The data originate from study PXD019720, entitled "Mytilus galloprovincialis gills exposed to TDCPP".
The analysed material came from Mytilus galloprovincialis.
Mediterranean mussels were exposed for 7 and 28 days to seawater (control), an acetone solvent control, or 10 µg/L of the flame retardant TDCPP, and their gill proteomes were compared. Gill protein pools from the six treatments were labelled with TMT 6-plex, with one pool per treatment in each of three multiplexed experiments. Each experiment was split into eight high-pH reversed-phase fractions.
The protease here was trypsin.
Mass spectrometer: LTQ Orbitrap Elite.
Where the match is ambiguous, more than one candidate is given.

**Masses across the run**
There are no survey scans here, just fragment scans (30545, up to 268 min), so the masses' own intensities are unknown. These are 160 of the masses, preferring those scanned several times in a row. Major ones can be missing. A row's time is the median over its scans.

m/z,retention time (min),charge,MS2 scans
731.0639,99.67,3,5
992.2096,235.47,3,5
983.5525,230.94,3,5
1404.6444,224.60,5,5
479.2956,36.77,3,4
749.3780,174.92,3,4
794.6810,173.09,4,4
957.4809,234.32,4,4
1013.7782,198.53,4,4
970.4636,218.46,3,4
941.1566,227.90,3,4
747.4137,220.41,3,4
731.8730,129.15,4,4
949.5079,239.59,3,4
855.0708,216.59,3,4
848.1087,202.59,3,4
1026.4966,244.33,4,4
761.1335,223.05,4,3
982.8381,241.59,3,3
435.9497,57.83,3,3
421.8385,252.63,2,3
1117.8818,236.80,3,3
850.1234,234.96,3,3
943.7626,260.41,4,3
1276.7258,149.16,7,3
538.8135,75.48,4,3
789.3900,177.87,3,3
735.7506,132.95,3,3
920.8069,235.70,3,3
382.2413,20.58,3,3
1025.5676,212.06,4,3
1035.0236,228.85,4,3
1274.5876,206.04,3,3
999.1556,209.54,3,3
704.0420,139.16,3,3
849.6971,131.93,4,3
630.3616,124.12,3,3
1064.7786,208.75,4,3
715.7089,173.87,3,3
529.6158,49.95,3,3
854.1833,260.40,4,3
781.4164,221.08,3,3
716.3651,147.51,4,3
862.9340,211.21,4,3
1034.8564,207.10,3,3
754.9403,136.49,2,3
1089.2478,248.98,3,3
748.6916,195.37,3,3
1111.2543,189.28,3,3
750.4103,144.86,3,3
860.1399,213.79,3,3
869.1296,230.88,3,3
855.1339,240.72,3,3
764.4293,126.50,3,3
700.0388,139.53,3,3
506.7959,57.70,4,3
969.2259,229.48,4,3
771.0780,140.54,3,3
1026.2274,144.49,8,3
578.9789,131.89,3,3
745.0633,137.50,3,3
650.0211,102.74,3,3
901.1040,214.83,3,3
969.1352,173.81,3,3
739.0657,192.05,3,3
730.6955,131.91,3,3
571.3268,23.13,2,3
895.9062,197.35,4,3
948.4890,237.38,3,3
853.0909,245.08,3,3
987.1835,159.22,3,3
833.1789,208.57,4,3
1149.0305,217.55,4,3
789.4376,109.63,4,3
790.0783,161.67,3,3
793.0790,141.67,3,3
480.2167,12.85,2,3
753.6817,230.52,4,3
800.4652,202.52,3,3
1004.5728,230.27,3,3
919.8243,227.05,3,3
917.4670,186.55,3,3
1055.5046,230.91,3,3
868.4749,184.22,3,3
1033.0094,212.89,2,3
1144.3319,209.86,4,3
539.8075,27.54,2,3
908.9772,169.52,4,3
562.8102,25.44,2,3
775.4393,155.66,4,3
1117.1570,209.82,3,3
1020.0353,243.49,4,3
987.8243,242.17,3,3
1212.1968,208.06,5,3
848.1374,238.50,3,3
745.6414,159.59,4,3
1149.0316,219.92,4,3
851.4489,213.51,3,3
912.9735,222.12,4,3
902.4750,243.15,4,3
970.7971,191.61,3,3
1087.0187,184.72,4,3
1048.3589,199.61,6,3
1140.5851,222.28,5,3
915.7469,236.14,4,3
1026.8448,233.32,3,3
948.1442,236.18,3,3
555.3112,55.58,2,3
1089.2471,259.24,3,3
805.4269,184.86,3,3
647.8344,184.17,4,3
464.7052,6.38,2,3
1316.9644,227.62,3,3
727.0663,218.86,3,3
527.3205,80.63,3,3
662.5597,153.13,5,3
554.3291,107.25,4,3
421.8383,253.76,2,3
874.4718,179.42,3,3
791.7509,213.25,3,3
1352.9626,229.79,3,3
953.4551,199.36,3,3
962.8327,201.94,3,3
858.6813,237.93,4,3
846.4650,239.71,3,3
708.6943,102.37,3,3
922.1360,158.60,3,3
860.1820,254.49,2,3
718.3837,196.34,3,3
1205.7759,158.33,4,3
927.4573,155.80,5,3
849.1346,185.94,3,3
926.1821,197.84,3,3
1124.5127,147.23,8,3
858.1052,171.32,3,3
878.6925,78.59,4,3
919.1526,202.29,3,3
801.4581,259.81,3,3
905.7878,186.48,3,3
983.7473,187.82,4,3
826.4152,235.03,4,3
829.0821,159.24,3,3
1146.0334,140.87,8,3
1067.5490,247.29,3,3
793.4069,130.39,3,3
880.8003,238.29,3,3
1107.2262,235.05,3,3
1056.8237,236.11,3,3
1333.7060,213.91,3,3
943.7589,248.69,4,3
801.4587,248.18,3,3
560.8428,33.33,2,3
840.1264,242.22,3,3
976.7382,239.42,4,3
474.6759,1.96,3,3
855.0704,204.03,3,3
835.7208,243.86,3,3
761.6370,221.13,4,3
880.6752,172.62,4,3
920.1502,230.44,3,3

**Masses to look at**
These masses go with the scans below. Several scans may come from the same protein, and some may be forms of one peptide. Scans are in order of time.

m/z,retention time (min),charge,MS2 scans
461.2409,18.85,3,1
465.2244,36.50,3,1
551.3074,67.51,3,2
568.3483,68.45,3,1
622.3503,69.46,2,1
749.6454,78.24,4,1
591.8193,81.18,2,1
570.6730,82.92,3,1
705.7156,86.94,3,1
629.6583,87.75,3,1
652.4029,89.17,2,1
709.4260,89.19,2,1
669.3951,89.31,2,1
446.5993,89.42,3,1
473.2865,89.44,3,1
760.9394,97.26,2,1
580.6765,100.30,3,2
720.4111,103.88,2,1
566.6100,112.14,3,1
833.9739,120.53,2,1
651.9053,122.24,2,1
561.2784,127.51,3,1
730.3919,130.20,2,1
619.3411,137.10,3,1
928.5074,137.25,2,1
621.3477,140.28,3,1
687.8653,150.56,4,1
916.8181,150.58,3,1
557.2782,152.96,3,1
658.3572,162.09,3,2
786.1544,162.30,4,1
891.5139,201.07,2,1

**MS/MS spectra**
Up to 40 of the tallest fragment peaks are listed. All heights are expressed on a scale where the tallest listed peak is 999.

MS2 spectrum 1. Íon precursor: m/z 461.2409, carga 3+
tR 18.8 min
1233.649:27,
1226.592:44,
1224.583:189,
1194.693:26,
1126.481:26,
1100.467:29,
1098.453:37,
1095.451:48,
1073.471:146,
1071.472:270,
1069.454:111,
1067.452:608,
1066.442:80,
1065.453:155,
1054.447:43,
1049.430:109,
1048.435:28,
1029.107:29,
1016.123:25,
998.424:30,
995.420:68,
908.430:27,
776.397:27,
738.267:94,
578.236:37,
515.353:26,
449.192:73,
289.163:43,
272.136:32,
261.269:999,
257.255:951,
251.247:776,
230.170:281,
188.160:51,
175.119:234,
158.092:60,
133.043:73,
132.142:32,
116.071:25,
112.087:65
Peak assignments: 112.087 -> Imm-R-NH3, 133.043 -> Imm-C(cam), 158.092 -> y1-NH3, 175.119 -> y1, 230.170 -> cleaved tag, 272.136 -> y2-NH3, 289.163 -> y2, 449.192 -> y3, 578.236 -> y4, 738.267 -> y5
Best match: (+229.16)-GK(+229.16)C(+57.02)EC(+57.02)NR
Certainty: good
Source protein: Integrin beta 1 (MGAL_10B081849, A0A8B6EMG5)

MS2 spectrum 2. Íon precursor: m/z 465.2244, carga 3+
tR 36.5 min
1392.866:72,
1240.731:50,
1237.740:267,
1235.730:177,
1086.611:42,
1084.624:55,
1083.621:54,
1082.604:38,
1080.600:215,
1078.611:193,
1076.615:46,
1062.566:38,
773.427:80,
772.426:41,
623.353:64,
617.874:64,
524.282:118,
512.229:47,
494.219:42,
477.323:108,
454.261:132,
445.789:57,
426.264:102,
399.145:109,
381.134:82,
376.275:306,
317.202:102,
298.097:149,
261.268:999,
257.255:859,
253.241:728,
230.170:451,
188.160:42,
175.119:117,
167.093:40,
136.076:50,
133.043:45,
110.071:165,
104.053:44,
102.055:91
Peak assignments: 104.053 -> Imm-M, 110.071 -> Imm-H, 133.043 -> a1, 230.170 -> cleaved tag, 298.097 -> b2, 376.275 -> y1, 381.134 -> b3-H2O, 399.145 -> b3, 477.323 -> y2, 494.219 -> b4-H2O, 512.229 -> b4
Best match: C(+57.02)HTIMNC(+57.02)TK(+229.16)
Certainty: firm
Source protein: Succinate dehydrogenase [ubiquinone] iron-sulfur subunit, mitochondrial (MGAL_10B013957, A0A8B6BH70)

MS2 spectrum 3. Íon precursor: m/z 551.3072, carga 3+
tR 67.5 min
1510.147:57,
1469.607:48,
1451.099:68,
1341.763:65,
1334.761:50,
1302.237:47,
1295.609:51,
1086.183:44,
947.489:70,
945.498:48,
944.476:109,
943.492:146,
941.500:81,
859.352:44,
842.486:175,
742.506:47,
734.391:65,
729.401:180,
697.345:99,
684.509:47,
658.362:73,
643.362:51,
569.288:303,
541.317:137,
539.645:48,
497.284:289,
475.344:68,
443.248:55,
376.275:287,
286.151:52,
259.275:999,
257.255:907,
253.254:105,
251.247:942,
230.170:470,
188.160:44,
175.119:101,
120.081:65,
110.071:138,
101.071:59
Peak assignments: 101.071 -> Imm-Q, 110.071 -> Imm-H, 175.119 -> y1, 230.170 -> cleaved tag, 286.151 -> y2-NH3, 569.288 -> b3, 658.362 -> y5, 697.345 -> b4, 729.401 -> y6, 842.486 -> y7
Best match: (+229.16)-SHDQILANQLQR
Certainty: good
Source protein: THO complex subunit 5 (MGAL_10B066275, A0A8B6GG23)

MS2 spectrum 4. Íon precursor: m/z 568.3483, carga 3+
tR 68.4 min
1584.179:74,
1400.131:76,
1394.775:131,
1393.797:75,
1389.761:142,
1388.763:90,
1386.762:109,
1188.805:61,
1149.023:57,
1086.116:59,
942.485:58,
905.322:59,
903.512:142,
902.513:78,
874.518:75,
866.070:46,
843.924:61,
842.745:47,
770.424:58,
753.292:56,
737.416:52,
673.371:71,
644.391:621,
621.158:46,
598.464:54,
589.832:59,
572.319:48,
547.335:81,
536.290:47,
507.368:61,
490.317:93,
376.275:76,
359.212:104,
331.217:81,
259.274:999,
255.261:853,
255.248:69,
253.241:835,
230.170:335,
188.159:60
Peak assignments: 230.170 -> cleaved tag, 331.217 -> a1, 359.212 -> b1, 376.275 -> y1, 490.317 -> y2, 547.335 -> y3, 644.391 -> y4
Best match: (+229.16)-EETK(+229.16)LPGNK(+229.16)
Certainty: firm
Source protein: D-dopachrome decarboxylase (MGAL_10B089457, A0A8B6GY60)

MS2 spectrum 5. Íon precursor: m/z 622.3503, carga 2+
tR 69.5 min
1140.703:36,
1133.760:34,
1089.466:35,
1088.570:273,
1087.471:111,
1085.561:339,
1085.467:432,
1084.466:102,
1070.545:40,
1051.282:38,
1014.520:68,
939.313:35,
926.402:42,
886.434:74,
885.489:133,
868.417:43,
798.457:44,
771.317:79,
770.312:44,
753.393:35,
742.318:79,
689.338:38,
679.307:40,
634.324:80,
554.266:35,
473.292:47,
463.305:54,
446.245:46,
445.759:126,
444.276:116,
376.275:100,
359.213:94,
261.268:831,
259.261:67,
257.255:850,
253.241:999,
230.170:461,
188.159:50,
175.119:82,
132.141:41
Peak assignments: 230.170 -> cleaved tag, 376.275 -> y1, 446.245 -> b2, 463.305 -> y2, 634.324 -> b4, 798.457 -> y5, 868.417 -> b6
Best match: (+229.16)-DTTSFSK(+229.16)
Certainty: good
Not ruled out: (+229.16)-DTFSTSK(+229.16), speculative
The evidence is split between these peptides.
Source protein: Fanconi anemia group M protein (MGAL_10B054013, A0A8B6G0Z2)

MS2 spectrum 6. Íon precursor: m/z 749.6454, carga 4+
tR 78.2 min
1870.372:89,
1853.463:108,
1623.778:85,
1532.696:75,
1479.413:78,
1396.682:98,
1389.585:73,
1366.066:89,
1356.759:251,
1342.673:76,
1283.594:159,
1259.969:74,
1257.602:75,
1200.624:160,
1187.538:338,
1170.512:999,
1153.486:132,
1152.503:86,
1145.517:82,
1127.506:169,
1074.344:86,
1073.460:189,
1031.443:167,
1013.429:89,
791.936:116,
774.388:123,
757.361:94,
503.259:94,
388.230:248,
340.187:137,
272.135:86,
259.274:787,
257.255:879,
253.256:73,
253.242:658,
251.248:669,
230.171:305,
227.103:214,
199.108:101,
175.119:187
Peak assignments: 175.119 -> y1, 230.171 -> cleaved tag, 272.135 -> y2-NH3, 340.187 -> int. PEI, 388.230 -> y3, 503.259 -> y4, 757.361 -> y6-NH3, 774.388 -> y6, 791.936 -> b12++, 1073.460 -> y9-NH3, 1170.512 -> y10-NH3, 1187.538 -> y10, 1283.594 -> y11-NH3, 1356.759 -> b10, 1396.682 -> y12-NH3
Best match: (+229.16)-GGK(+229.16)PVNSSGNPEILPSNDDRDVNR
Certainty: good
Source protein: Uncharacterized protein (MGAL_10B036537, A0A8B6CHD6)

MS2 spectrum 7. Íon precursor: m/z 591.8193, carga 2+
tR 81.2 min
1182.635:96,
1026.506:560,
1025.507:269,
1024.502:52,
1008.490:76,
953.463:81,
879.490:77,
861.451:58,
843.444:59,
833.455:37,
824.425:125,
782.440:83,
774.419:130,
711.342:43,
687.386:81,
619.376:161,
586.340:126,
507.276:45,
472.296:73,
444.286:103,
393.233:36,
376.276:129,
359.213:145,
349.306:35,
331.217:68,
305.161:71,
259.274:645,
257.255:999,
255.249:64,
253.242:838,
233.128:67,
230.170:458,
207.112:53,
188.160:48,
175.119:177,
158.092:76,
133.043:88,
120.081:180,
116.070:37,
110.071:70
Peak assignments: 120.081 -> Imm-F, 158.092 -> y1-NH3, 175.119 -> y1, 230.170 -> cleaved tag, 305.161 -> y2-NH3, 331.217 -> a1, 359.213 -> b1, 472.296 -> b2, 586.340 -> b3, 687.386 -> b4, 711.342 -> y6, 774.419 -> b5, 824.425 -> y7, 833.455 -> a6, 843.444 -> b6-H2O, 861.451 -> b6, 1182.635 -> prec
Best match: (+229.16)-ELNTSSFR
Certainty: firm
Source protein: VWFA domain-containing protein (AM593_01436, A0A3L5TS66)

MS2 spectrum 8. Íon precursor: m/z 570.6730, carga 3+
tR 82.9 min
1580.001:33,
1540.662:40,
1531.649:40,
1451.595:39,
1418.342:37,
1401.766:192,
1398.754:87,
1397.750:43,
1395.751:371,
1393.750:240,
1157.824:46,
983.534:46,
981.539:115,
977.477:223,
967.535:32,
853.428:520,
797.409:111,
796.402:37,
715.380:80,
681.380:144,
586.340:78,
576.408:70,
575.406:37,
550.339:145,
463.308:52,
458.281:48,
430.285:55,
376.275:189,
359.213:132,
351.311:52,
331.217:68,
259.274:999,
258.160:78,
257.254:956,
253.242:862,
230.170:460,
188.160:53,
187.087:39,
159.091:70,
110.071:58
Peak assignments: 230.170 -> cleaved tag, 331.217 -> a1, 359.213 -> b1, 376.275 -> y1, 430.285 -> a2, 458.281 -> b2, 586.340 -> b3, 715.380 -> b4, 977.477 -> b6
Best match: (+229.16)-EVQEFDK(+229.16)K(+229.16)
Certainty: good
Source protein: Mitochondrial pyruvate carrier (MGAL_10B051682, A0A8B6DV68)

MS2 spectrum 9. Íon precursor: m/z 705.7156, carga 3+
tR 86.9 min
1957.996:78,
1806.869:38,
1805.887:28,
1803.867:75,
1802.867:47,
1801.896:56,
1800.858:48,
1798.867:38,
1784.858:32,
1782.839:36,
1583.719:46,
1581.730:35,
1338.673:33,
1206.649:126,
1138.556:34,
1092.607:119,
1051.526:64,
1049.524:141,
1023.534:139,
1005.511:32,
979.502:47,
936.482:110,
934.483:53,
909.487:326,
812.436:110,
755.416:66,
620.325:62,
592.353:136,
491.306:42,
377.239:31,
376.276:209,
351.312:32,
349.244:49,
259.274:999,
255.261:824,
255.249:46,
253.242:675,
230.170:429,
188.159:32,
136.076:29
Peak assignments: 136.076 -> Imm-Y, 230.170 -> cleaved tag, 349.244 -> a1, 376.276 -> y1, 377.239 -> b1, 491.306 -> y2, 592.353 -> y3, 620.325 -> b3, 755.416 -> y4, 812.436 -> y5, 909.487 -> y6, 1005.511 -> y7-H2O, 1023.534 -> y7, 1092.607 -> b5, 1138.556 -> y8, 1206.649 -> b6
Best match: (+229.16)-FNEK(+229.16)DNPGYTDK(+229.16)
Certainty: firm
Source protein: D-dopachrome decarboxylase (MGAL_10B089457, A0A8B6GY60)

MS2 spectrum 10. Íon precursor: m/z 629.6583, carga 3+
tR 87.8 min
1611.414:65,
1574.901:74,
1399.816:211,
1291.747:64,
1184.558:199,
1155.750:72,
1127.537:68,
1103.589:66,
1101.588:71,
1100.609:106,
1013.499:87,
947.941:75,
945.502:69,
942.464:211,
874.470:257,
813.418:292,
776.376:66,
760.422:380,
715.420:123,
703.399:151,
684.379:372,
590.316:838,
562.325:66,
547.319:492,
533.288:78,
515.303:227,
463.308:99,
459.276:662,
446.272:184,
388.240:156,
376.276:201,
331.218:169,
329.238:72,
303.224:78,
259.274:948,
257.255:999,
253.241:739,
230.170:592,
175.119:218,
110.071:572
Peak assignments: 110.071 -> Imm-H, 175.119 -> y1, 230.170 -> cleaved tag, 388.240 -> b2, 446.272 -> y4, 459.276 -> b3, 547.319 -> y5, 562.325 -> a4, 590.316 -> b4, 684.379 -> y6, 703.399 -> b5, 760.422 -> b6, 813.418 -> y7, 874.470 -> b7, 942.464 -> y8, 945.502 -> b8, 1013.499 -> y9, 1127.537 -> y10, 1184.558 -> y11
Best match: (+229.16)-SAAMLGNAEEHTALSR
Certainty: firm
Source protein: Sorting nexin-2 (MGAL_10B019760, A0A8B6DEG7)

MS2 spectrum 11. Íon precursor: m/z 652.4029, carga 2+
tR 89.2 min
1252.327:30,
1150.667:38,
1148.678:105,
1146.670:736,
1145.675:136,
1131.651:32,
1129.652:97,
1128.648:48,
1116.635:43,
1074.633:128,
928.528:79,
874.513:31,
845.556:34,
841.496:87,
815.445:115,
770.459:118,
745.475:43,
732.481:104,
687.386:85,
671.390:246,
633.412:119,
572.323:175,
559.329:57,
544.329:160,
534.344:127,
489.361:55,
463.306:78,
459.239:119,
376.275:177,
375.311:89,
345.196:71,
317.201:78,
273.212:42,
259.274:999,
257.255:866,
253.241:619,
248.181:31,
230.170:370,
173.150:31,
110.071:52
Peak assignments: 230.170 -> cleaved tag, 317.201 -> a1, 345.196 -> b1, 376.275 -> y1, 459.239 -> b2, 463.306 -> y2, 534.344 -> y3, 544.329 -> a3, 572.323 -> b3, 633.412 -> y4, 671.390 -> b4, 732.481 -> y5, 770.459 -> b5, 841.496 -> b6, 845.556 -> y6, 928.528 -> b7
Best match: (+229.16)-DNIVVASK(+229.16)
Certainty: firm
Source protein: NADP-dependent oxidoreductase domain-containing protein (MGAL_10B038177, A0A8B6GM89)

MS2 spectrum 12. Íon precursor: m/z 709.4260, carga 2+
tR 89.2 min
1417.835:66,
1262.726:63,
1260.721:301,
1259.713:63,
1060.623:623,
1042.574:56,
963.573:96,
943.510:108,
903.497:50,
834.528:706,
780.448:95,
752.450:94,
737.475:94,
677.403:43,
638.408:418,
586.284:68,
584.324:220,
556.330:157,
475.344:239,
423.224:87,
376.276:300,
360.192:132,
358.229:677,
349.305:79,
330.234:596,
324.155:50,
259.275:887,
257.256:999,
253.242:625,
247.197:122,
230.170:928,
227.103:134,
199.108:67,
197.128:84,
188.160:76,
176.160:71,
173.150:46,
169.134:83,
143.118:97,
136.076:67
Peak assignments: 136.076 -> Imm-Y, 169.134 -> int. PV-CO, 197.128 -> int. PV, 199.108 -> int. PE-CO, 227.103 -> int. PE, 230.170 -> cleaved tag, 324.155 -> int. PEP, 330.234 -> a1, 358.229 -> b1, 360.192 -> int. PVY, 376.276 -> y1, 423.224 -> int. PEPV, 475.344 -> y2, 556.330 -> a3, 584.324 -> b3, 586.284 -> int. PEPVY, 638.408 -> y3, 737.475 -> y4, 752.450 -> a5, 780.448 -> b5, 834.528 -> y5, 943.510 -> b6, 963.573 -> y6, 1042.574 -> b7, 1060.623 -> y7
Best match: (+229.16)-QPEPVYVK(+229.16)
Certainty: firm
Source protein: Selenium-binding protein 1 (MGAL_10B044391, A0A8B6CP85)

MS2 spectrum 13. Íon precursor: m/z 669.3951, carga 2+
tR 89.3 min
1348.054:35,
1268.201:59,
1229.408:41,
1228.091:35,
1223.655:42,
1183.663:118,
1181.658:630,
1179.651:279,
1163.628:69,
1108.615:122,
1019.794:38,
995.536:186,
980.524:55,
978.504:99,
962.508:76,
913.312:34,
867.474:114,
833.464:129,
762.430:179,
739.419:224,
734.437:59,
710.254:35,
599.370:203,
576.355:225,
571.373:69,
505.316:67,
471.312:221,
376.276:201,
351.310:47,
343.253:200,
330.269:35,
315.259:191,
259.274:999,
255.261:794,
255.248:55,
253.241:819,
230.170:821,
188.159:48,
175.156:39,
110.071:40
Peak assignments: 230.170 -> cleaved tag, 315.259 -> a1, 343.253 -> b1, 376.276 -> y1, 471.312 -> b2, 505.316 -> y2, 571.373 -> a3, 576.355 -> y3, 599.370 -> b3, 734.437 -> a4, 739.419 -> y4, 762.430 -> b4, 833.464 -> b5, 867.474 -> y5, 962.508 -> b6, 978.504 -> y6-NH3, 995.536 -> y6
Best match: (+229.16)-LQQYAEK(+229.16)
Certainty: firm
Source protein: Elongation factor 1-beta (MGAL_10B089654, A0A8B6H785)

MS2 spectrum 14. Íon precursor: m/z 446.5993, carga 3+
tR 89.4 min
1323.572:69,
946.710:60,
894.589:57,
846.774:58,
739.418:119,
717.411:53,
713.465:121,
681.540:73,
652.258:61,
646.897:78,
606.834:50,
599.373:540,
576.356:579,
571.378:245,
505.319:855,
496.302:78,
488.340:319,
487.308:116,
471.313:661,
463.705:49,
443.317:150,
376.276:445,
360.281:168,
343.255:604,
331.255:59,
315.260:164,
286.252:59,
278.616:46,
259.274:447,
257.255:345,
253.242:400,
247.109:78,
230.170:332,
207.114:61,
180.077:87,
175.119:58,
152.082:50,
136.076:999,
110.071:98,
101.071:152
Same neutral mass as scan 13, at another charge and at about the same time. Recurring here: that scan's b1, b2, b3, y1, y2, y3 and y4.
Peak assignments: 101.071 -> Imm-Q, 136.076 -> Imm-Y, 230.170 -> cleaved tag, 315.260 -> a1, 343.255 -> b1, 376.276 -> y1, 443.317 -> a2, 471.313 -> b2, 487.308 -> y2-H2O, 505.319 -> y2, 571.378 -> a3, 576.356 -> y3, 599.373 -> b3, 739.418 -> y4
Best match: (+229.16)-LQQYAEK(+229.16)
Certainty: firm
Source protein: Elongation factor 1-beta (MGAL_10B089654, A0A8B6H785)

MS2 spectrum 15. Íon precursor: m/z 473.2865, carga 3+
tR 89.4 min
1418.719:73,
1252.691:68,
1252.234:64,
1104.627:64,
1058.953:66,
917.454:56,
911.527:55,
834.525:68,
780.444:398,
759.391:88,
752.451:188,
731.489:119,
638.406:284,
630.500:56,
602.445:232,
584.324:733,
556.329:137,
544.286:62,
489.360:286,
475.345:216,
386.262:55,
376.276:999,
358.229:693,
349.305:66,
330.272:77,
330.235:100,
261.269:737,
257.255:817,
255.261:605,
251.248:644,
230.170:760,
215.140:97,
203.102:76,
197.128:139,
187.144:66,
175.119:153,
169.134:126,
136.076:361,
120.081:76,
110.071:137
The same neutral mass as scan 12, in a different charge state and at about the same time. Recurring here: that scan's b1, b3, b5, y1, y2, y3 and y5.
Peak assignments: 136.076 -> Imm-Y, 230.170 -> cleaved tag, 330.235 -> a1, 358.229 -> b1, 376.276 -> y1, 475.345 -> y2, 556.329 -> a3, 584.324 -> b3, 638.406 -> y3, 752.451 -> a5, 780.444 -> b5, 834.525 -> y5
Best match: (+229.16)-QPEPVYVK(+229.16)
Certainty: firm
Source protein: Selenium-binding protein 1 (MGAL_10B044391, A0A8B6CP85)

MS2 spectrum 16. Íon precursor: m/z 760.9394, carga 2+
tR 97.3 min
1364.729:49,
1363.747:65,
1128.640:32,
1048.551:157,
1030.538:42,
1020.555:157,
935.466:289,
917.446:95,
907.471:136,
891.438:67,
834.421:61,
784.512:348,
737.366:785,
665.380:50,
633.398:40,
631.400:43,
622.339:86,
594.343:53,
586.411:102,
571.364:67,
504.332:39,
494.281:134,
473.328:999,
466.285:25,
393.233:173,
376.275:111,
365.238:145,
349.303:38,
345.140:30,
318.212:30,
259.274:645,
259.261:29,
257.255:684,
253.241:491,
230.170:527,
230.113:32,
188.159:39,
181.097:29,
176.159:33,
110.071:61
Peak assignments: 230.113 -> int. TQ, 230.170 -> cleaved tag, 345.140 -> int. TQD, 365.238 -> a1, 376.275 -> y1, 393.233 -> b1, 466.285 -> a2, 473.328 -> y2, 494.281 -> b2, 586.411 -> y3, 594.343 -> a3, 622.339 -> b3, 737.366 -> b4, 784.512 -> y5, 834.421 -> b5, 907.471 -> a6, 935.466 -> b6, 1020.555 -> a7, 1030.538 -> b7-H2O, 1048.551 -> b7, 1128.640 -> y8
Best match: (+229.16)-YTQDPTIPK(+229.16)
Certainty: firm
Source protein: Uncharacterized protein (MGAL_10B078685, A0A8B6CQW2)

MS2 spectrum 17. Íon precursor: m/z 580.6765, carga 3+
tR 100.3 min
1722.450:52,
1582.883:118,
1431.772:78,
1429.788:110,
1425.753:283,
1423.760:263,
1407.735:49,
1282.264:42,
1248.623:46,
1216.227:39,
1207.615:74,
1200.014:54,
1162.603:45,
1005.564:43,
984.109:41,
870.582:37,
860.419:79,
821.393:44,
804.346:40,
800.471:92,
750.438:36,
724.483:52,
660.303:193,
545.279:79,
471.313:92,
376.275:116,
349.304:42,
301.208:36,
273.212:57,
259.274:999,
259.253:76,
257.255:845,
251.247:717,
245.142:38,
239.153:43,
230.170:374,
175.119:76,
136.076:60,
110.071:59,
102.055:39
Peak assignments: 102.055 -> Imm-E, 230.170 -> cleaved tag, 273.212 -> a1, 301.208 -> b1, 376.275 -> y1, 545.279 -> b3, 660.303 -> b4, 860.419 -> b6
Best match: (+229.16)-AEDDLSFK(+229.16)K(+229.16)
Certainty: good
Source protein: Uncharacterized protein (MGAL_10B078685, A0A8B6CQW2)

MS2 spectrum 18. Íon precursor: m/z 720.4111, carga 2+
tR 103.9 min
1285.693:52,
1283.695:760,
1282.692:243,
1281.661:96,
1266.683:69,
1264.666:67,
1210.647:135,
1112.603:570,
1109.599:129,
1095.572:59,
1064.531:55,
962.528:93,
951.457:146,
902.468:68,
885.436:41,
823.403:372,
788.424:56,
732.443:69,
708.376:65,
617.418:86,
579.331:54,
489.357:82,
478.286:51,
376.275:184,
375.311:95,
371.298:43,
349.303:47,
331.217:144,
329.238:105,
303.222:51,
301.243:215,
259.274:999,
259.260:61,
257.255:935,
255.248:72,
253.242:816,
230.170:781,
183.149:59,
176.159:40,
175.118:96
Peak assignments: 230.170 -> cleaved tag, 303.222 -> a1, 331.217 -> b1, 376.275 -> y1, 478.286 -> b2, 489.357 -> y2, 579.331 -> b3, 617.418 -> y3, 708.376 -> b4, 732.443 -> y4, 823.403 -> b5, 951.457 -> b6, 962.528 -> y6, 1064.531 -> b7, 1109.599 -> y7
Best match: (+229.16)-TFTEDQLK(+229.16)
Certainty: firm
Source protein: Transgelin (MGAL_10B079696, A0A8B6CXP9)

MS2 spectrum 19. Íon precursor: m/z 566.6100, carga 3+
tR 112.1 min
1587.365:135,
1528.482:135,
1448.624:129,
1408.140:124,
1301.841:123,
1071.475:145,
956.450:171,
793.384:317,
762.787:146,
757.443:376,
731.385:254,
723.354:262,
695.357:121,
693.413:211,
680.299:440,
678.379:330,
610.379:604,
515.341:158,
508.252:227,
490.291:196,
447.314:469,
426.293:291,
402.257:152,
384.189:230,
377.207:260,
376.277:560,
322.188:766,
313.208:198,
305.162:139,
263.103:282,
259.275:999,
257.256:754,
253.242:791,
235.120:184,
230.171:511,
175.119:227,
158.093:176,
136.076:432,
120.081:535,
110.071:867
Peak assignments: 110.071 -> Imm-H, 120.081 -> Imm-F, 136.076 -> Imm-Y, 158.093 -> y1-NH3, 175.119 -> y1, 230.171 -> cleaved tag, 305.162 -> y2-NH3, 322.188 -> y2, 377.207 -> b1, 426.293 -> b2-CH4SO, 490.291 -> b2, 508.252 -> y4, 678.379 -> b4-CH4SO, 680.299 -> y6, 793.384 -> y7, 956.450 -> y8, 1071.475 -> y9
Best match: (+229.16)-M(+15.99)LHDYIGDADFR
Certainty: firm
Source protein: Aminopeptidase (MGAL_10B019629, A0A8B6D196)

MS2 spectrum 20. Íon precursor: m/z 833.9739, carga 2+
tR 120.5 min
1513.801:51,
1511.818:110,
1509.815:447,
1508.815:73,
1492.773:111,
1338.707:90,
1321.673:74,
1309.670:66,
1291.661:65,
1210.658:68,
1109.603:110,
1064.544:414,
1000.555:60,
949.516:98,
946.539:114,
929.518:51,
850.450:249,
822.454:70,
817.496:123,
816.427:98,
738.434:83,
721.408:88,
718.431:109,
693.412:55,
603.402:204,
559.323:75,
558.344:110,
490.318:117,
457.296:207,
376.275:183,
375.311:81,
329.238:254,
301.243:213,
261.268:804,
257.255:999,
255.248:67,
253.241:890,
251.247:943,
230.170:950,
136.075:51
Peak assignments: 136.075 -> Imm-Y, 230.170 -> cleaved tag, 301.243 -> a1, 329.238 -> b1, 376.275 -> y1, 457.296 -> b2, 490.318 -> y2, 558.344 -> b3, 603.402 -> y3, 693.412 -> a4, 718.431 -> y4, 721.408 -> b4, 817.496 -> y5, 822.454 -> a5, 850.450 -> b5, 929.518 -> y6-NH3, 946.539 -> y6, 949.516 -> b6, 1064.544 -> b7, 1109.603 -> y7, 1210.658 -> y8, 1291.661 -> b9, 1321.673 -> y9-NH3, 1338.707 -> y9
Best match: (+229.16)-VQTYEVDLNK(+229.16)
Certainty: firm
Source protein: Succinate dehydrogenase [ubiquinone] iron-sulfur subunit, mitochondrial (MGAL_10B013957, A0A8B6BH70)

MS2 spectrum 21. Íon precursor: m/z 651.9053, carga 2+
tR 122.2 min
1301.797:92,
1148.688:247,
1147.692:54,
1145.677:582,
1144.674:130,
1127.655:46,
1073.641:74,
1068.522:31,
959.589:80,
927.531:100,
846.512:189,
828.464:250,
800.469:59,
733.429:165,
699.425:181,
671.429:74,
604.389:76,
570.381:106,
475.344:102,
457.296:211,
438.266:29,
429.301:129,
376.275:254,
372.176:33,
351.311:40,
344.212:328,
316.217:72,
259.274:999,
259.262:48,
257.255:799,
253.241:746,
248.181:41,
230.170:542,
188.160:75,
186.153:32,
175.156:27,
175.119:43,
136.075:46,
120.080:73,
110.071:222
Peak assignments: 230.170 -> cleaved tag, 316.217 -> a1, 344.212 -> b1, 372.176 -> int. LEE, 376.275 -> y1, 429.301 -> a2, 457.296 -> b2, 475.344 -> y2, 570.381 -> b3, 604.389 -> y3, 671.429 -> a4, 699.425 -> b4, 733.429 -> y4, 800.469 -> a5, 828.464 -> b5, 846.512 -> y5, 927.531 -> b6, 959.589 -> y6
Best match: (+229.16)-NLLEEVK(+229.16)
Certainty: firm
Source protein: Uncharacterized protein (MGAL_10B074792, A0A8B6E3Z0)

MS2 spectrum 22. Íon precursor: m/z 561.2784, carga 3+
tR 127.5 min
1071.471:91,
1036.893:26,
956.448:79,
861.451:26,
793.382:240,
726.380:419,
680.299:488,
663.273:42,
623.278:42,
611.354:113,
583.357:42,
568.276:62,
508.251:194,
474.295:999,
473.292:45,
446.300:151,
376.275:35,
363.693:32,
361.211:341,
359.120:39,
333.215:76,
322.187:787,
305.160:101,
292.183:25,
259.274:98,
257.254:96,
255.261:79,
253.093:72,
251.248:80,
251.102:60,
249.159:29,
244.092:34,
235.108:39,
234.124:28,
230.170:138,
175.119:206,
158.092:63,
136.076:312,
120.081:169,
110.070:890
Relative to scan 19, this peptide measures about 15.99 Da lighter. The peaks in common include scan 19's y1, y2, y4, y6, y7, y8 and y9. Shifted by that mass: that scan's b1 to 361.211, b2 to 474.295.
Peak assignments: 110.070 -> Imm-H, 120.081 -> Imm-F, 136.076 -> Imm-Y, 158.092 -> y1-NH3, 175.119 -> y1, 230.170 -> cleaved tag, 244.092 -> int. GDA, 253.093 -> int. HD, 305.160 -> y2-NH3, 322.187 -> y2, 333.215 -> a1, 359.120 -> int. GDAD, 361.211 -> b1, 363.693 -> b4++, 446.300 -> a2, 474.295 -> b2, 508.251 -> y4, 583.357 -> a3, 611.354 -> b3, 623.278 -> y5, 663.273 -> y6-NH3, 680.299 -> y6, 726.380 -> b4, 793.382 -> y7, 956.448 -> y8, 1071.471 -> y9
Best match: (+229.16)-MLHDYIGDADFR
Certainty: firm
Source protein: Aminopeptidase (MGAL_10B019629, A0A8B6D196)

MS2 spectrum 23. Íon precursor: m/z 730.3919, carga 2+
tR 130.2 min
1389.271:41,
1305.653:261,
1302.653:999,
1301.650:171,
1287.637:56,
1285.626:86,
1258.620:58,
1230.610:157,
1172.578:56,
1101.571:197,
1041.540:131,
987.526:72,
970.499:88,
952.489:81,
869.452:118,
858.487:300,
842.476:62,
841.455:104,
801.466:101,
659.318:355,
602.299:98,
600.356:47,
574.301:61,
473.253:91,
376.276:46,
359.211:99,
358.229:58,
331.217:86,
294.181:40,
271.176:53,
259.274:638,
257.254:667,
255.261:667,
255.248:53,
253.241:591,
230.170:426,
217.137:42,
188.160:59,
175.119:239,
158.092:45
Peak assignments: 158.092 -> y1-NH3, 175.119 -> y1, 230.170 -> cleaved tag, 271.176 -> y2-NH3, 331.217 -> a1, 359.211 -> b1, 473.253 -> b2, 574.301 -> a3, 602.299 -> b3, 659.318 -> b4, 801.466 -> y7, 841.455 -> y8-NH3, 858.487 -> y8, 869.452 -> b6, 952.489 -> b7-H2O, 970.499 -> b7, 987.526 -> y9, 1041.540 -> b8, 1101.571 -> y10, 1172.578 -> b9
Best match: (+229.16)-ENEGPLTAMLR
Certainty: firm
Source protein: Aminopeptidase (MGAL_10B019629, A0A8B6D196)

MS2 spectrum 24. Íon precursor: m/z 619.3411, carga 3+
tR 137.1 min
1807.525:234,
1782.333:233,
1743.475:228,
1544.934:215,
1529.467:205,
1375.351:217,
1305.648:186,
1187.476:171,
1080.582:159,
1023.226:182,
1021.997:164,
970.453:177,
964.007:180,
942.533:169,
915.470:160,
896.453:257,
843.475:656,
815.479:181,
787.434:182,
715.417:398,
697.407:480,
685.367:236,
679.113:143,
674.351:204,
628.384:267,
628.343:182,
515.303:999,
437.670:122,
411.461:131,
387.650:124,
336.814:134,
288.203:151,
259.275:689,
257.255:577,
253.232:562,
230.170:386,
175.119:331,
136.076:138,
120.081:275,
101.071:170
Peak assignments: 101.071 -> Imm-Q, 175.119 -> y1, 230.170 -> cleaved tag, 288.203 -> y2, 515.303 -> b3, 628.343 -> y6, 628.384 -> b4, 685.367 -> y7, 697.407 -> b5-H2O, 715.417 -> b5, 815.479 -> a6, 843.475 -> b6, 896.453 -> y10-H2O, 942.533 -> b7
Best match: (+229.16)-GIDLSQVAGTGPGGEIR
Certainty: firm
Source protein: Acetyltransferase component of pyruvate dehydrogenase complex (MGAL_10B087080, A0A8B6D7A5)

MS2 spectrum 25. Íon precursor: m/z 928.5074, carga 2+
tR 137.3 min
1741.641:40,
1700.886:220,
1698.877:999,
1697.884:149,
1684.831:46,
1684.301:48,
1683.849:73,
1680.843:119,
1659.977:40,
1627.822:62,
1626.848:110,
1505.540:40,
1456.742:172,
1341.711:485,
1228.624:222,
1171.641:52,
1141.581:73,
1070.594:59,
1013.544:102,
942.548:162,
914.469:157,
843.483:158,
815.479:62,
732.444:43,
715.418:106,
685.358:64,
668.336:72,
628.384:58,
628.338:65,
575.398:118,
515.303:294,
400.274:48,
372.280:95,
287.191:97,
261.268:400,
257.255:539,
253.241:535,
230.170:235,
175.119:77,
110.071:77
Same neutral mass as scan 24, at another charge and at about the same time. The peaks in common include that scan's b3, b4, b5, b6, b7, y1, y6 and y7.
Peak assignments: 175.119 -> y1, 230.170 -> cleaved tag, 287.191 -> b1, 372.280 -> a2, 400.274 -> b2, 515.303 -> b3, 628.338 -> y6, 628.384 -> b4, 668.336 -> y7-NH3, 685.358 -> y7, 715.418 -> b5, 815.479 -> a6, 843.483 -> b6, 914.469 -> y10, 942.548 -> b7, 1013.544 -> y11, 1070.594 -> b9, 1141.581 -> y12, 1171.641 -> b10, 1228.624 -> y13, 1341.711 -> y14, 1456.742 -> y15
Best match: (+229.16)-GIDLSQVAGTGPGGEIR
Certainty: firm
Source protein: Acetyltransferase component of pyruvate dehydrogenase complex (MGAL_10B087080, A0A8B6D7A5)

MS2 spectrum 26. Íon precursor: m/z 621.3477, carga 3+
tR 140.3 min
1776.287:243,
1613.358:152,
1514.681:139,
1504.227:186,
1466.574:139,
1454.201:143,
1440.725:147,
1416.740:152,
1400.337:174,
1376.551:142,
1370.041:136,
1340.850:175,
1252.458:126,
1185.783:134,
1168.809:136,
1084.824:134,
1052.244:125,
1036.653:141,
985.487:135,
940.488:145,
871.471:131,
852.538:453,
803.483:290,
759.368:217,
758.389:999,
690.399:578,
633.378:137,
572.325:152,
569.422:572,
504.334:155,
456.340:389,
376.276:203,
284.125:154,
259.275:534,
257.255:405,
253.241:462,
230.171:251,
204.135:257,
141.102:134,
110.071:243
Peak assignments: 230.171 -> cleaved tag, 376.276 -> y1, 504.334 -> y2, 572.325 -> b3, 633.378 -> y3, 690.399 -> y4, 758.389 -> b5, 803.483 -> y5, 871.471 -> b6, 940.488 -> b7-H2O
Best match: (+229.16)-DLNADLSTLGEQK(+229.16)
Certainty: firm
Source protein: phosphoglucomutase (alpha-D-glucose-1,6-bisphosphate-dependent) (MGAL_10B086985, A0A8B6GQR1)

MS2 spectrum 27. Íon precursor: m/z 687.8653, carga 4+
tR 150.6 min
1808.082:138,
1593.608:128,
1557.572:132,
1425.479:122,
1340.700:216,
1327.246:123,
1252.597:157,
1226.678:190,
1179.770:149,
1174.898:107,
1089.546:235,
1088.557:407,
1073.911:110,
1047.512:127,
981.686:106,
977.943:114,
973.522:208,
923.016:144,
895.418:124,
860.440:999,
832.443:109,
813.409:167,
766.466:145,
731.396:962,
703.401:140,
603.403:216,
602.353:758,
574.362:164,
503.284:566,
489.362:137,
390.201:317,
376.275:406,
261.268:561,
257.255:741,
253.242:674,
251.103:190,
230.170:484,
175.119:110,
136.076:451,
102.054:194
Peak assignments: 102.054 -> Imm-E, 136.076 -> Imm-Y, 230.170 -> cleaved tag, 376.275 -> y1, 390.201 -> b1, 489.362 -> y2, 503.284 -> b2, 574.362 -> a3, 602.353 -> b3, 603.403 -> y3, 703.401 -> a4, 731.396 -> b4, 766.466 -> y4, 832.443 -> a5, 860.440 -> b5, 973.522 -> b6, 1088.557 -> b7
Best match: (+229.16)-C(+57.02)IVEELDYDSDGK(+229.16)YNLK(+229.16)
Certainty: firm
Source protein: Calcium kinase dependent protein (AM593_00228, A0A3R5UB71)

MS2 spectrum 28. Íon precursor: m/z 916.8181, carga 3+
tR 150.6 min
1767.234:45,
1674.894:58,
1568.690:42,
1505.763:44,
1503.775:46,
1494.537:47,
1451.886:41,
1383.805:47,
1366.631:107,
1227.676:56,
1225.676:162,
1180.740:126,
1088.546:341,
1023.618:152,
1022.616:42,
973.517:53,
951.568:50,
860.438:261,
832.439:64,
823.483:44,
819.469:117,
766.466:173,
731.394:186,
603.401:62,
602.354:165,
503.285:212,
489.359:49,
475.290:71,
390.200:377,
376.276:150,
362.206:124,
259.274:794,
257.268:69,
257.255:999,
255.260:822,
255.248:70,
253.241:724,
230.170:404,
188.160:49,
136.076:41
The same neutral mass as scan 27, at another charge and at about the same time. Recurring here: scan 27's b4, b5, b6, b7, y1, y2, y3 and y4.
Peak assignments: 136.076 -> Imm-Y, 230.170 -> cleaved tag, 362.206 -> a1, 376.276 -> y1, 390.200 -> b1, 475.290 -> a2, 489.359 -> y2, 503.285 -> b2, 602.354 -> b3, 603.401 -> y3, 731.394 -> b4, 766.466 -> y4, 832.439 -> a5, 860.438 -> b5, 973.517 -> b6, 1088.546 -> b7, 1180.740 -> y6, 1366.631 -> b9, 1568.690 -> b11
Best match: (+229.16)-C(+57.02)IVEELDYDSDGK(+229.16)YNLK(+229.16)
Certainty: firm
Source protein: Calcium kinase dependent protein (AM593_00228, A0A3R5UB71)

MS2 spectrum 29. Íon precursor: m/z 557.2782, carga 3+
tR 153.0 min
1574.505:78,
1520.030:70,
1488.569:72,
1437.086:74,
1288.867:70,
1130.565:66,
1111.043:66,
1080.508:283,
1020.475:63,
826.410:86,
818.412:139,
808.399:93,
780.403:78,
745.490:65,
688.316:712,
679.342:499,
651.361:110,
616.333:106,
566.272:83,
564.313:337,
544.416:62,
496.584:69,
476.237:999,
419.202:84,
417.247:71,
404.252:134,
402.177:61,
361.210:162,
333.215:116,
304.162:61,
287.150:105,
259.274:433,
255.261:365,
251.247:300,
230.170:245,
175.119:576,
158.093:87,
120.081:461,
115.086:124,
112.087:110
Peak assignments: 112.087 -> Imm-R-NH3, 120.081 -> Imm-F, 158.093 -> y1-NH3, 175.119 -> y1, 230.170 -> cleaved tag, 304.162 -> y2, 333.215 -> a1, 361.210 -> b1, 417.247 -> y3, 419.202 -> int. DFR, 476.237 -> b2, 564.313 -> y4, 566.272 -> int. FRDF, 679.342 -> y5, 688.316 -> b4, 818.412 -> y6-NH3, 1080.508 -> y8-NH3
Best match: (+229.16)-MDPDFRDFLER
Certainty: firm
Source protein: Sorting nexin-2 (MGAL_10B019760, A0A8B6DEG7)

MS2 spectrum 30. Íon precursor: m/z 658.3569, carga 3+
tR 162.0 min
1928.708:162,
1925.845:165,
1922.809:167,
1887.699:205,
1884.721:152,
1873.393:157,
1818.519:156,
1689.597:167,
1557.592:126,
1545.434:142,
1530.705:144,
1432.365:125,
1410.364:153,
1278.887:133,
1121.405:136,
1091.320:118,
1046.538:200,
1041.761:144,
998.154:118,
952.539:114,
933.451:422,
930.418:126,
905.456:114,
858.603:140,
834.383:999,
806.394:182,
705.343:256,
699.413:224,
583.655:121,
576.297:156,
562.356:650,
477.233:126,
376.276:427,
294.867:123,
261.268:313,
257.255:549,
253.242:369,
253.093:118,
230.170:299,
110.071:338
Peak assignments: 110.071 -> Imm-H, 230.170 -> cleaved tag, 253.093 -> int. DH, 376.276 -> y1, 477.233 -> b2, 562.356 -> y2, 576.297 -> b3, 699.413 -> y3, 705.343 -> b4, 806.394 -> a5, 834.383 -> b5, 905.456 -> a6, 933.451 -> b6, 1046.538 -> b7
Best match: (+229.16)-C(+57.02)SVEEVILDHWK(+229.16)
Certainty: firm
Source protein: phosphoglucomutase (alpha-D-glucose-1,6-bisphosphate-dependent) (MGAL_10B086985, A0A8B6GQR1)

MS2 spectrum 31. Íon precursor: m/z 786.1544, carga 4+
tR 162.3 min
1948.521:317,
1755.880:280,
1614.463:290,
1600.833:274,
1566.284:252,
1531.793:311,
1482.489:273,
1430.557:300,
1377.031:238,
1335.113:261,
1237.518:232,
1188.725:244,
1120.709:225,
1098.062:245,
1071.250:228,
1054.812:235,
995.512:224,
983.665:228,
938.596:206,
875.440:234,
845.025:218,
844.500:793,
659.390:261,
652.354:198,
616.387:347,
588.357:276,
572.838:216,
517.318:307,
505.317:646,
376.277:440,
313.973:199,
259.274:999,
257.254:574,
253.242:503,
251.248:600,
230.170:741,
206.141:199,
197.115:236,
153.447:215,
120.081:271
Peak assignments: 230.170 -> cleaved tag, 376.277 -> y1, 505.317 -> y2, 517.318 -> b3, 588.357 -> y3-CH4SO, 616.387 -> b4, 652.354 -> y3, 659.390 -> y4-CH4SO, 844.500 -> b6
Best match: (+229.16)-SSIVLDVK(+229.16)PWDDETDMEAM(+15.99)EK(+229.16)
Certainty: good
Source protein: Elongation factor 1-beta (MGAL_10B089654, A0A8B6H785)

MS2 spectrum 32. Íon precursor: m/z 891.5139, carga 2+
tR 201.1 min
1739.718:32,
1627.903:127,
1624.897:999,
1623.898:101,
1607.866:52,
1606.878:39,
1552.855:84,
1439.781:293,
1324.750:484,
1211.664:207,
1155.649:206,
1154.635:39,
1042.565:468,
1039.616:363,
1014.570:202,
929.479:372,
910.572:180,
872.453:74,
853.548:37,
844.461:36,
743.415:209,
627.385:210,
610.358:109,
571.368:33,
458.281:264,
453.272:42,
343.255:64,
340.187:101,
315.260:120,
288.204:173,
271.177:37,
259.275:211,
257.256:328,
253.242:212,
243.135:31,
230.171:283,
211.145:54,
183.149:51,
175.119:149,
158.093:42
Peak assignments: 158.093 -> y1-NH3, 175.119 -> y1, 183.149 -> int. IP-CO, 211.145 -> int. IP, 230.171 -> cleaved tag, 243.135 -> int. LE, 271.177 -> y2-NH3, 288.204 -> y2, 315.260 -> a1, 340.187 -> int. PLE, 343.255 -> b1, 453.272 -> int. IPLE, 458.281 -> b2, 571.368 -> b3, 610.358 -> y5-NH3, 627.385 -> y5, 743.415 -> b5, 844.461 -> a6, 853.548 -> y7, 872.453 -> b6, 910.572 -> y8, 929.479 -> b7, 1014.570 -> a8, 1039.616 -> y9, 1042.565 -> b8, 1154.635 -> y10, 1155.649 -> b9, 1211.664 -> y11, 1324.750 -> y12, 1439.781 -> y13
Best match: (+229.16)-IDLGDEGLIPLEIR
Certainty: firm
Source protein: Selenium-binding protein 1 (MGAL_10B044391, A0A8B6CP85)

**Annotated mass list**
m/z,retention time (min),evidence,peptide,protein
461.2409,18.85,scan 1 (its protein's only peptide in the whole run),(+229.16)-GK(+229.16)C(+57.02)EC(+57.02)NR,Integrin beta 1 (A0A8B6EMG5) (rests on one peptide)
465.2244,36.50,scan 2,C(+57.02)HTIMNC(+57.02)TK(+229.16),"Succinate dehydrogenase [ubiquinone] iron-sulfur subunit, mitochondrial (A0A8B6BH70)"
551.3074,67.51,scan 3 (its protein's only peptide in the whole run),(+229.16)-SHDQILANQLQR,THO complex subunit 5 (A0A8B6GG23) (rests on one peptide)
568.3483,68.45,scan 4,(+229.16)-EETK(+229.16)LPGNK(+229.16),D-dopachrome decarboxylase (A0A8B6GY60)
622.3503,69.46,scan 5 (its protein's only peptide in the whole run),(+229.16)-DTTSFSK(+229.16),Fanconi anemia group M protein (A0A8B6G0Z2) (rests on one peptide)
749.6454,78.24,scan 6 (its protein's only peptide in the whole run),(+229.16)-GGK(+229.16)PVNSSGNPEILPSNDDRDVNR,Uncharacterized protein (A0A8B6CHD6) (rests on one peptide)
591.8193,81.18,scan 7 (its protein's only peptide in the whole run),(+229.16)-ELNTSSFR,VWFA domain-containing protein (A0A3L5TS66) (rests on one peptide)
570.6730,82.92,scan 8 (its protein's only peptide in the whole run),(+229.16)-EVQEFDK(+229.16)K(+229.16),Mitochondrial pyruvate carrier (A0A8B6DV68) (rests on one peptide)
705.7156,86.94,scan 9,(+229.16)-FNEK(+229.16)DNPGYTDK(+229.16),D-dopachrome decarboxylase (A0A8B6GY60)
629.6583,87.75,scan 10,(+229.16)-SAAMLGNAEEHTALSR,Sorting nexin-2 (A0A8B6DEG7)
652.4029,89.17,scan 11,(+229.16)-DNIVVASK(+229.16),NADP-dependent oxidoreductase domain-containing protein (A0A8B6GM89)
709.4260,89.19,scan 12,(+229.16)-QPEPVYVK(+229.16),Selenium-binding protein 1 (A0A8B6CP85)
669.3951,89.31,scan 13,(+229.16)-LQQYAEK(+229.16),Elongation factor 1-beta (A0A8B6H785)
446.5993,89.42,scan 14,(+229.16)-LQQYAEK(+229.16),Elongation factor 1-beta (A0A8B6H785)
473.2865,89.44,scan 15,(+229.16)-QPEPVYVK(+229.16),Selenium-binding protein 1 (A0A8B6CP85)
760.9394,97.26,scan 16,(+229.16)-YTQDPTIPK(+229.16),Uncharacterized protein (A0A8B6CQW2)
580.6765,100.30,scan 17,(+229.16)-AEDDLSFK(+229.16)K(+229.16),Uncharacterized protein (A0A8B6CQW2)
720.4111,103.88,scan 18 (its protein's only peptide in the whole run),(+229.16)-TFTEDQLK(+229.16),Transgelin (A0A8B6CXP9) (rests on one peptide)
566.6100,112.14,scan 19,(+229.16)-M(+15.99)LHDYIGDADFR,Aminopeptidase (A0A8B6D196)
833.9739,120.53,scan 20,(+229.16)-VQTYEVDLNK(+229.16),"Succinate dehydrogenase [ubiquinone] iron-sulfur subunit, mitochondrial (A0A8B6BH70)"
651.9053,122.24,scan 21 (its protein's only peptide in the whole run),(+229.16)-NLLEEVK(+229.16),Uncharacterized protein (A0A8B6E3Z0) (rests on one peptide)
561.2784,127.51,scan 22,(+229.16)-MLHDYIGDADFR,Aminopeptidase (A0A8B6D196)
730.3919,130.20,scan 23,(+229.16)-ENEGPLTAMLR,Aminopeptidase (A0A8B6D196)
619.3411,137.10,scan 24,(+229.16)-GIDLSQVAGTGPGGEIR,Acetyltransferase component of pyruvate dehydrogenase complex (A0A8B6D7A5)
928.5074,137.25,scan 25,(+229.16)-GIDLSQVAGTGPGGEIR,Acetyltransferase component of pyruvate dehydrogenase complex (A0A8B6D7A5)
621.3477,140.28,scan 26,(+229.16)-DLNADLSTLGEQK(+229.16),"phosphoglucomutase (alpha-D-glucose-1,6-bisphosphate-dependent) (A0A8B6GQR1)"
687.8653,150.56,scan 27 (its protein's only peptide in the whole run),(+229.16)-C(+57.02)IVEELDYDSDGK(+229.16)YNLK(+229.16),Calcium kinase dependent protein (A0A3R5UB71) (rests on one peptide)
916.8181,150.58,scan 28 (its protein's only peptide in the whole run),(+229.16)-C(+57.02)IVEELDYDSDGK(+229.16)YNLK(+229.16),Calcium kinase dependent protein (A0A3R5UB71) (rests on one peptide)
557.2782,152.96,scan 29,(+229.16)-MDPDFRDFLER,Sorting nexin-2 (A0A8B6DEG7)
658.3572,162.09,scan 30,(+229.16)-C(+57.02)SVEEVILDHWK(+229.16),"phosphoglucomutase (alpha-D-glucose-1,6-bisphosphate-dependent) (A0A8B6GQR1)"
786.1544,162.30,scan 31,(+229.16)-SSIVLDVK(+229.16)PWDDETDMEAM(+15.99)EK(+229.16),Elongation factor 1-beta (A0A8B6H785)
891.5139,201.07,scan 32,(+229.16)-IDLGDEGLIPLEIR,Selenium-binding protein 1 (A0A8B6CP85)

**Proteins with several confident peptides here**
- Scans 2 and 20: 2 peptides of Succinate dehydrogenase [ubiquinone] iron-sulfur subunit, mitochondrial (MGAL_10B013957, A0A8B6BH70). These scans cover residues 56-65 and 243-251 of its 282 residues.
- Scans 4 and 9: 2 peptides of D-dopachrome decarboxylase (MGAL_10B089457, A0A8B6GY60). These scans cover residues 68-79 and 86-94 of its 111 residues.
- Scans 10 and 29: 2 peptides of Sorting nexin-2 (MGAL_10B019760, A0A8B6DEG7). These scans cover residues 260-270 and 354-369 of its 526 residues.
- Scans 12, 15 and 32: 2 peptides of Selenium-binding protein 1 (MGAL_10B044391, A0A8B6CP85). These scans cover residues 239-252 and 370-377 of its 479 residues.
- Scans 13, 14 and 31: 2 peptides of Elongation factor 1-beta (MGAL_10B089654, A0A8B6H785). These scans cover residues 143-149 and 160-180 of its 245 residues.
- Scans 16 and 17: 2 peptides of Uncharacterized protein (MGAL_10B078685, A0A8B6CQW2). These scans cover residues 36-44 and 71-79 of its 161 residues.
- Scans 19, 22 and 23: 2 peptides of Aminopeptidase (MGAL_10B019629, A0A8B6D196). These scans cover residues 474-485 and 723-733 of its 939 residues.
- Scans 26 and 30: 2 peptides of phosphoglucomutase (alpha-D-glucose-1,6-bisphosphate-dependent) (MGAL_10B086985, A0A8B6GQR1). These scans cover residues 162-174 and 362-373 of its 523 residues.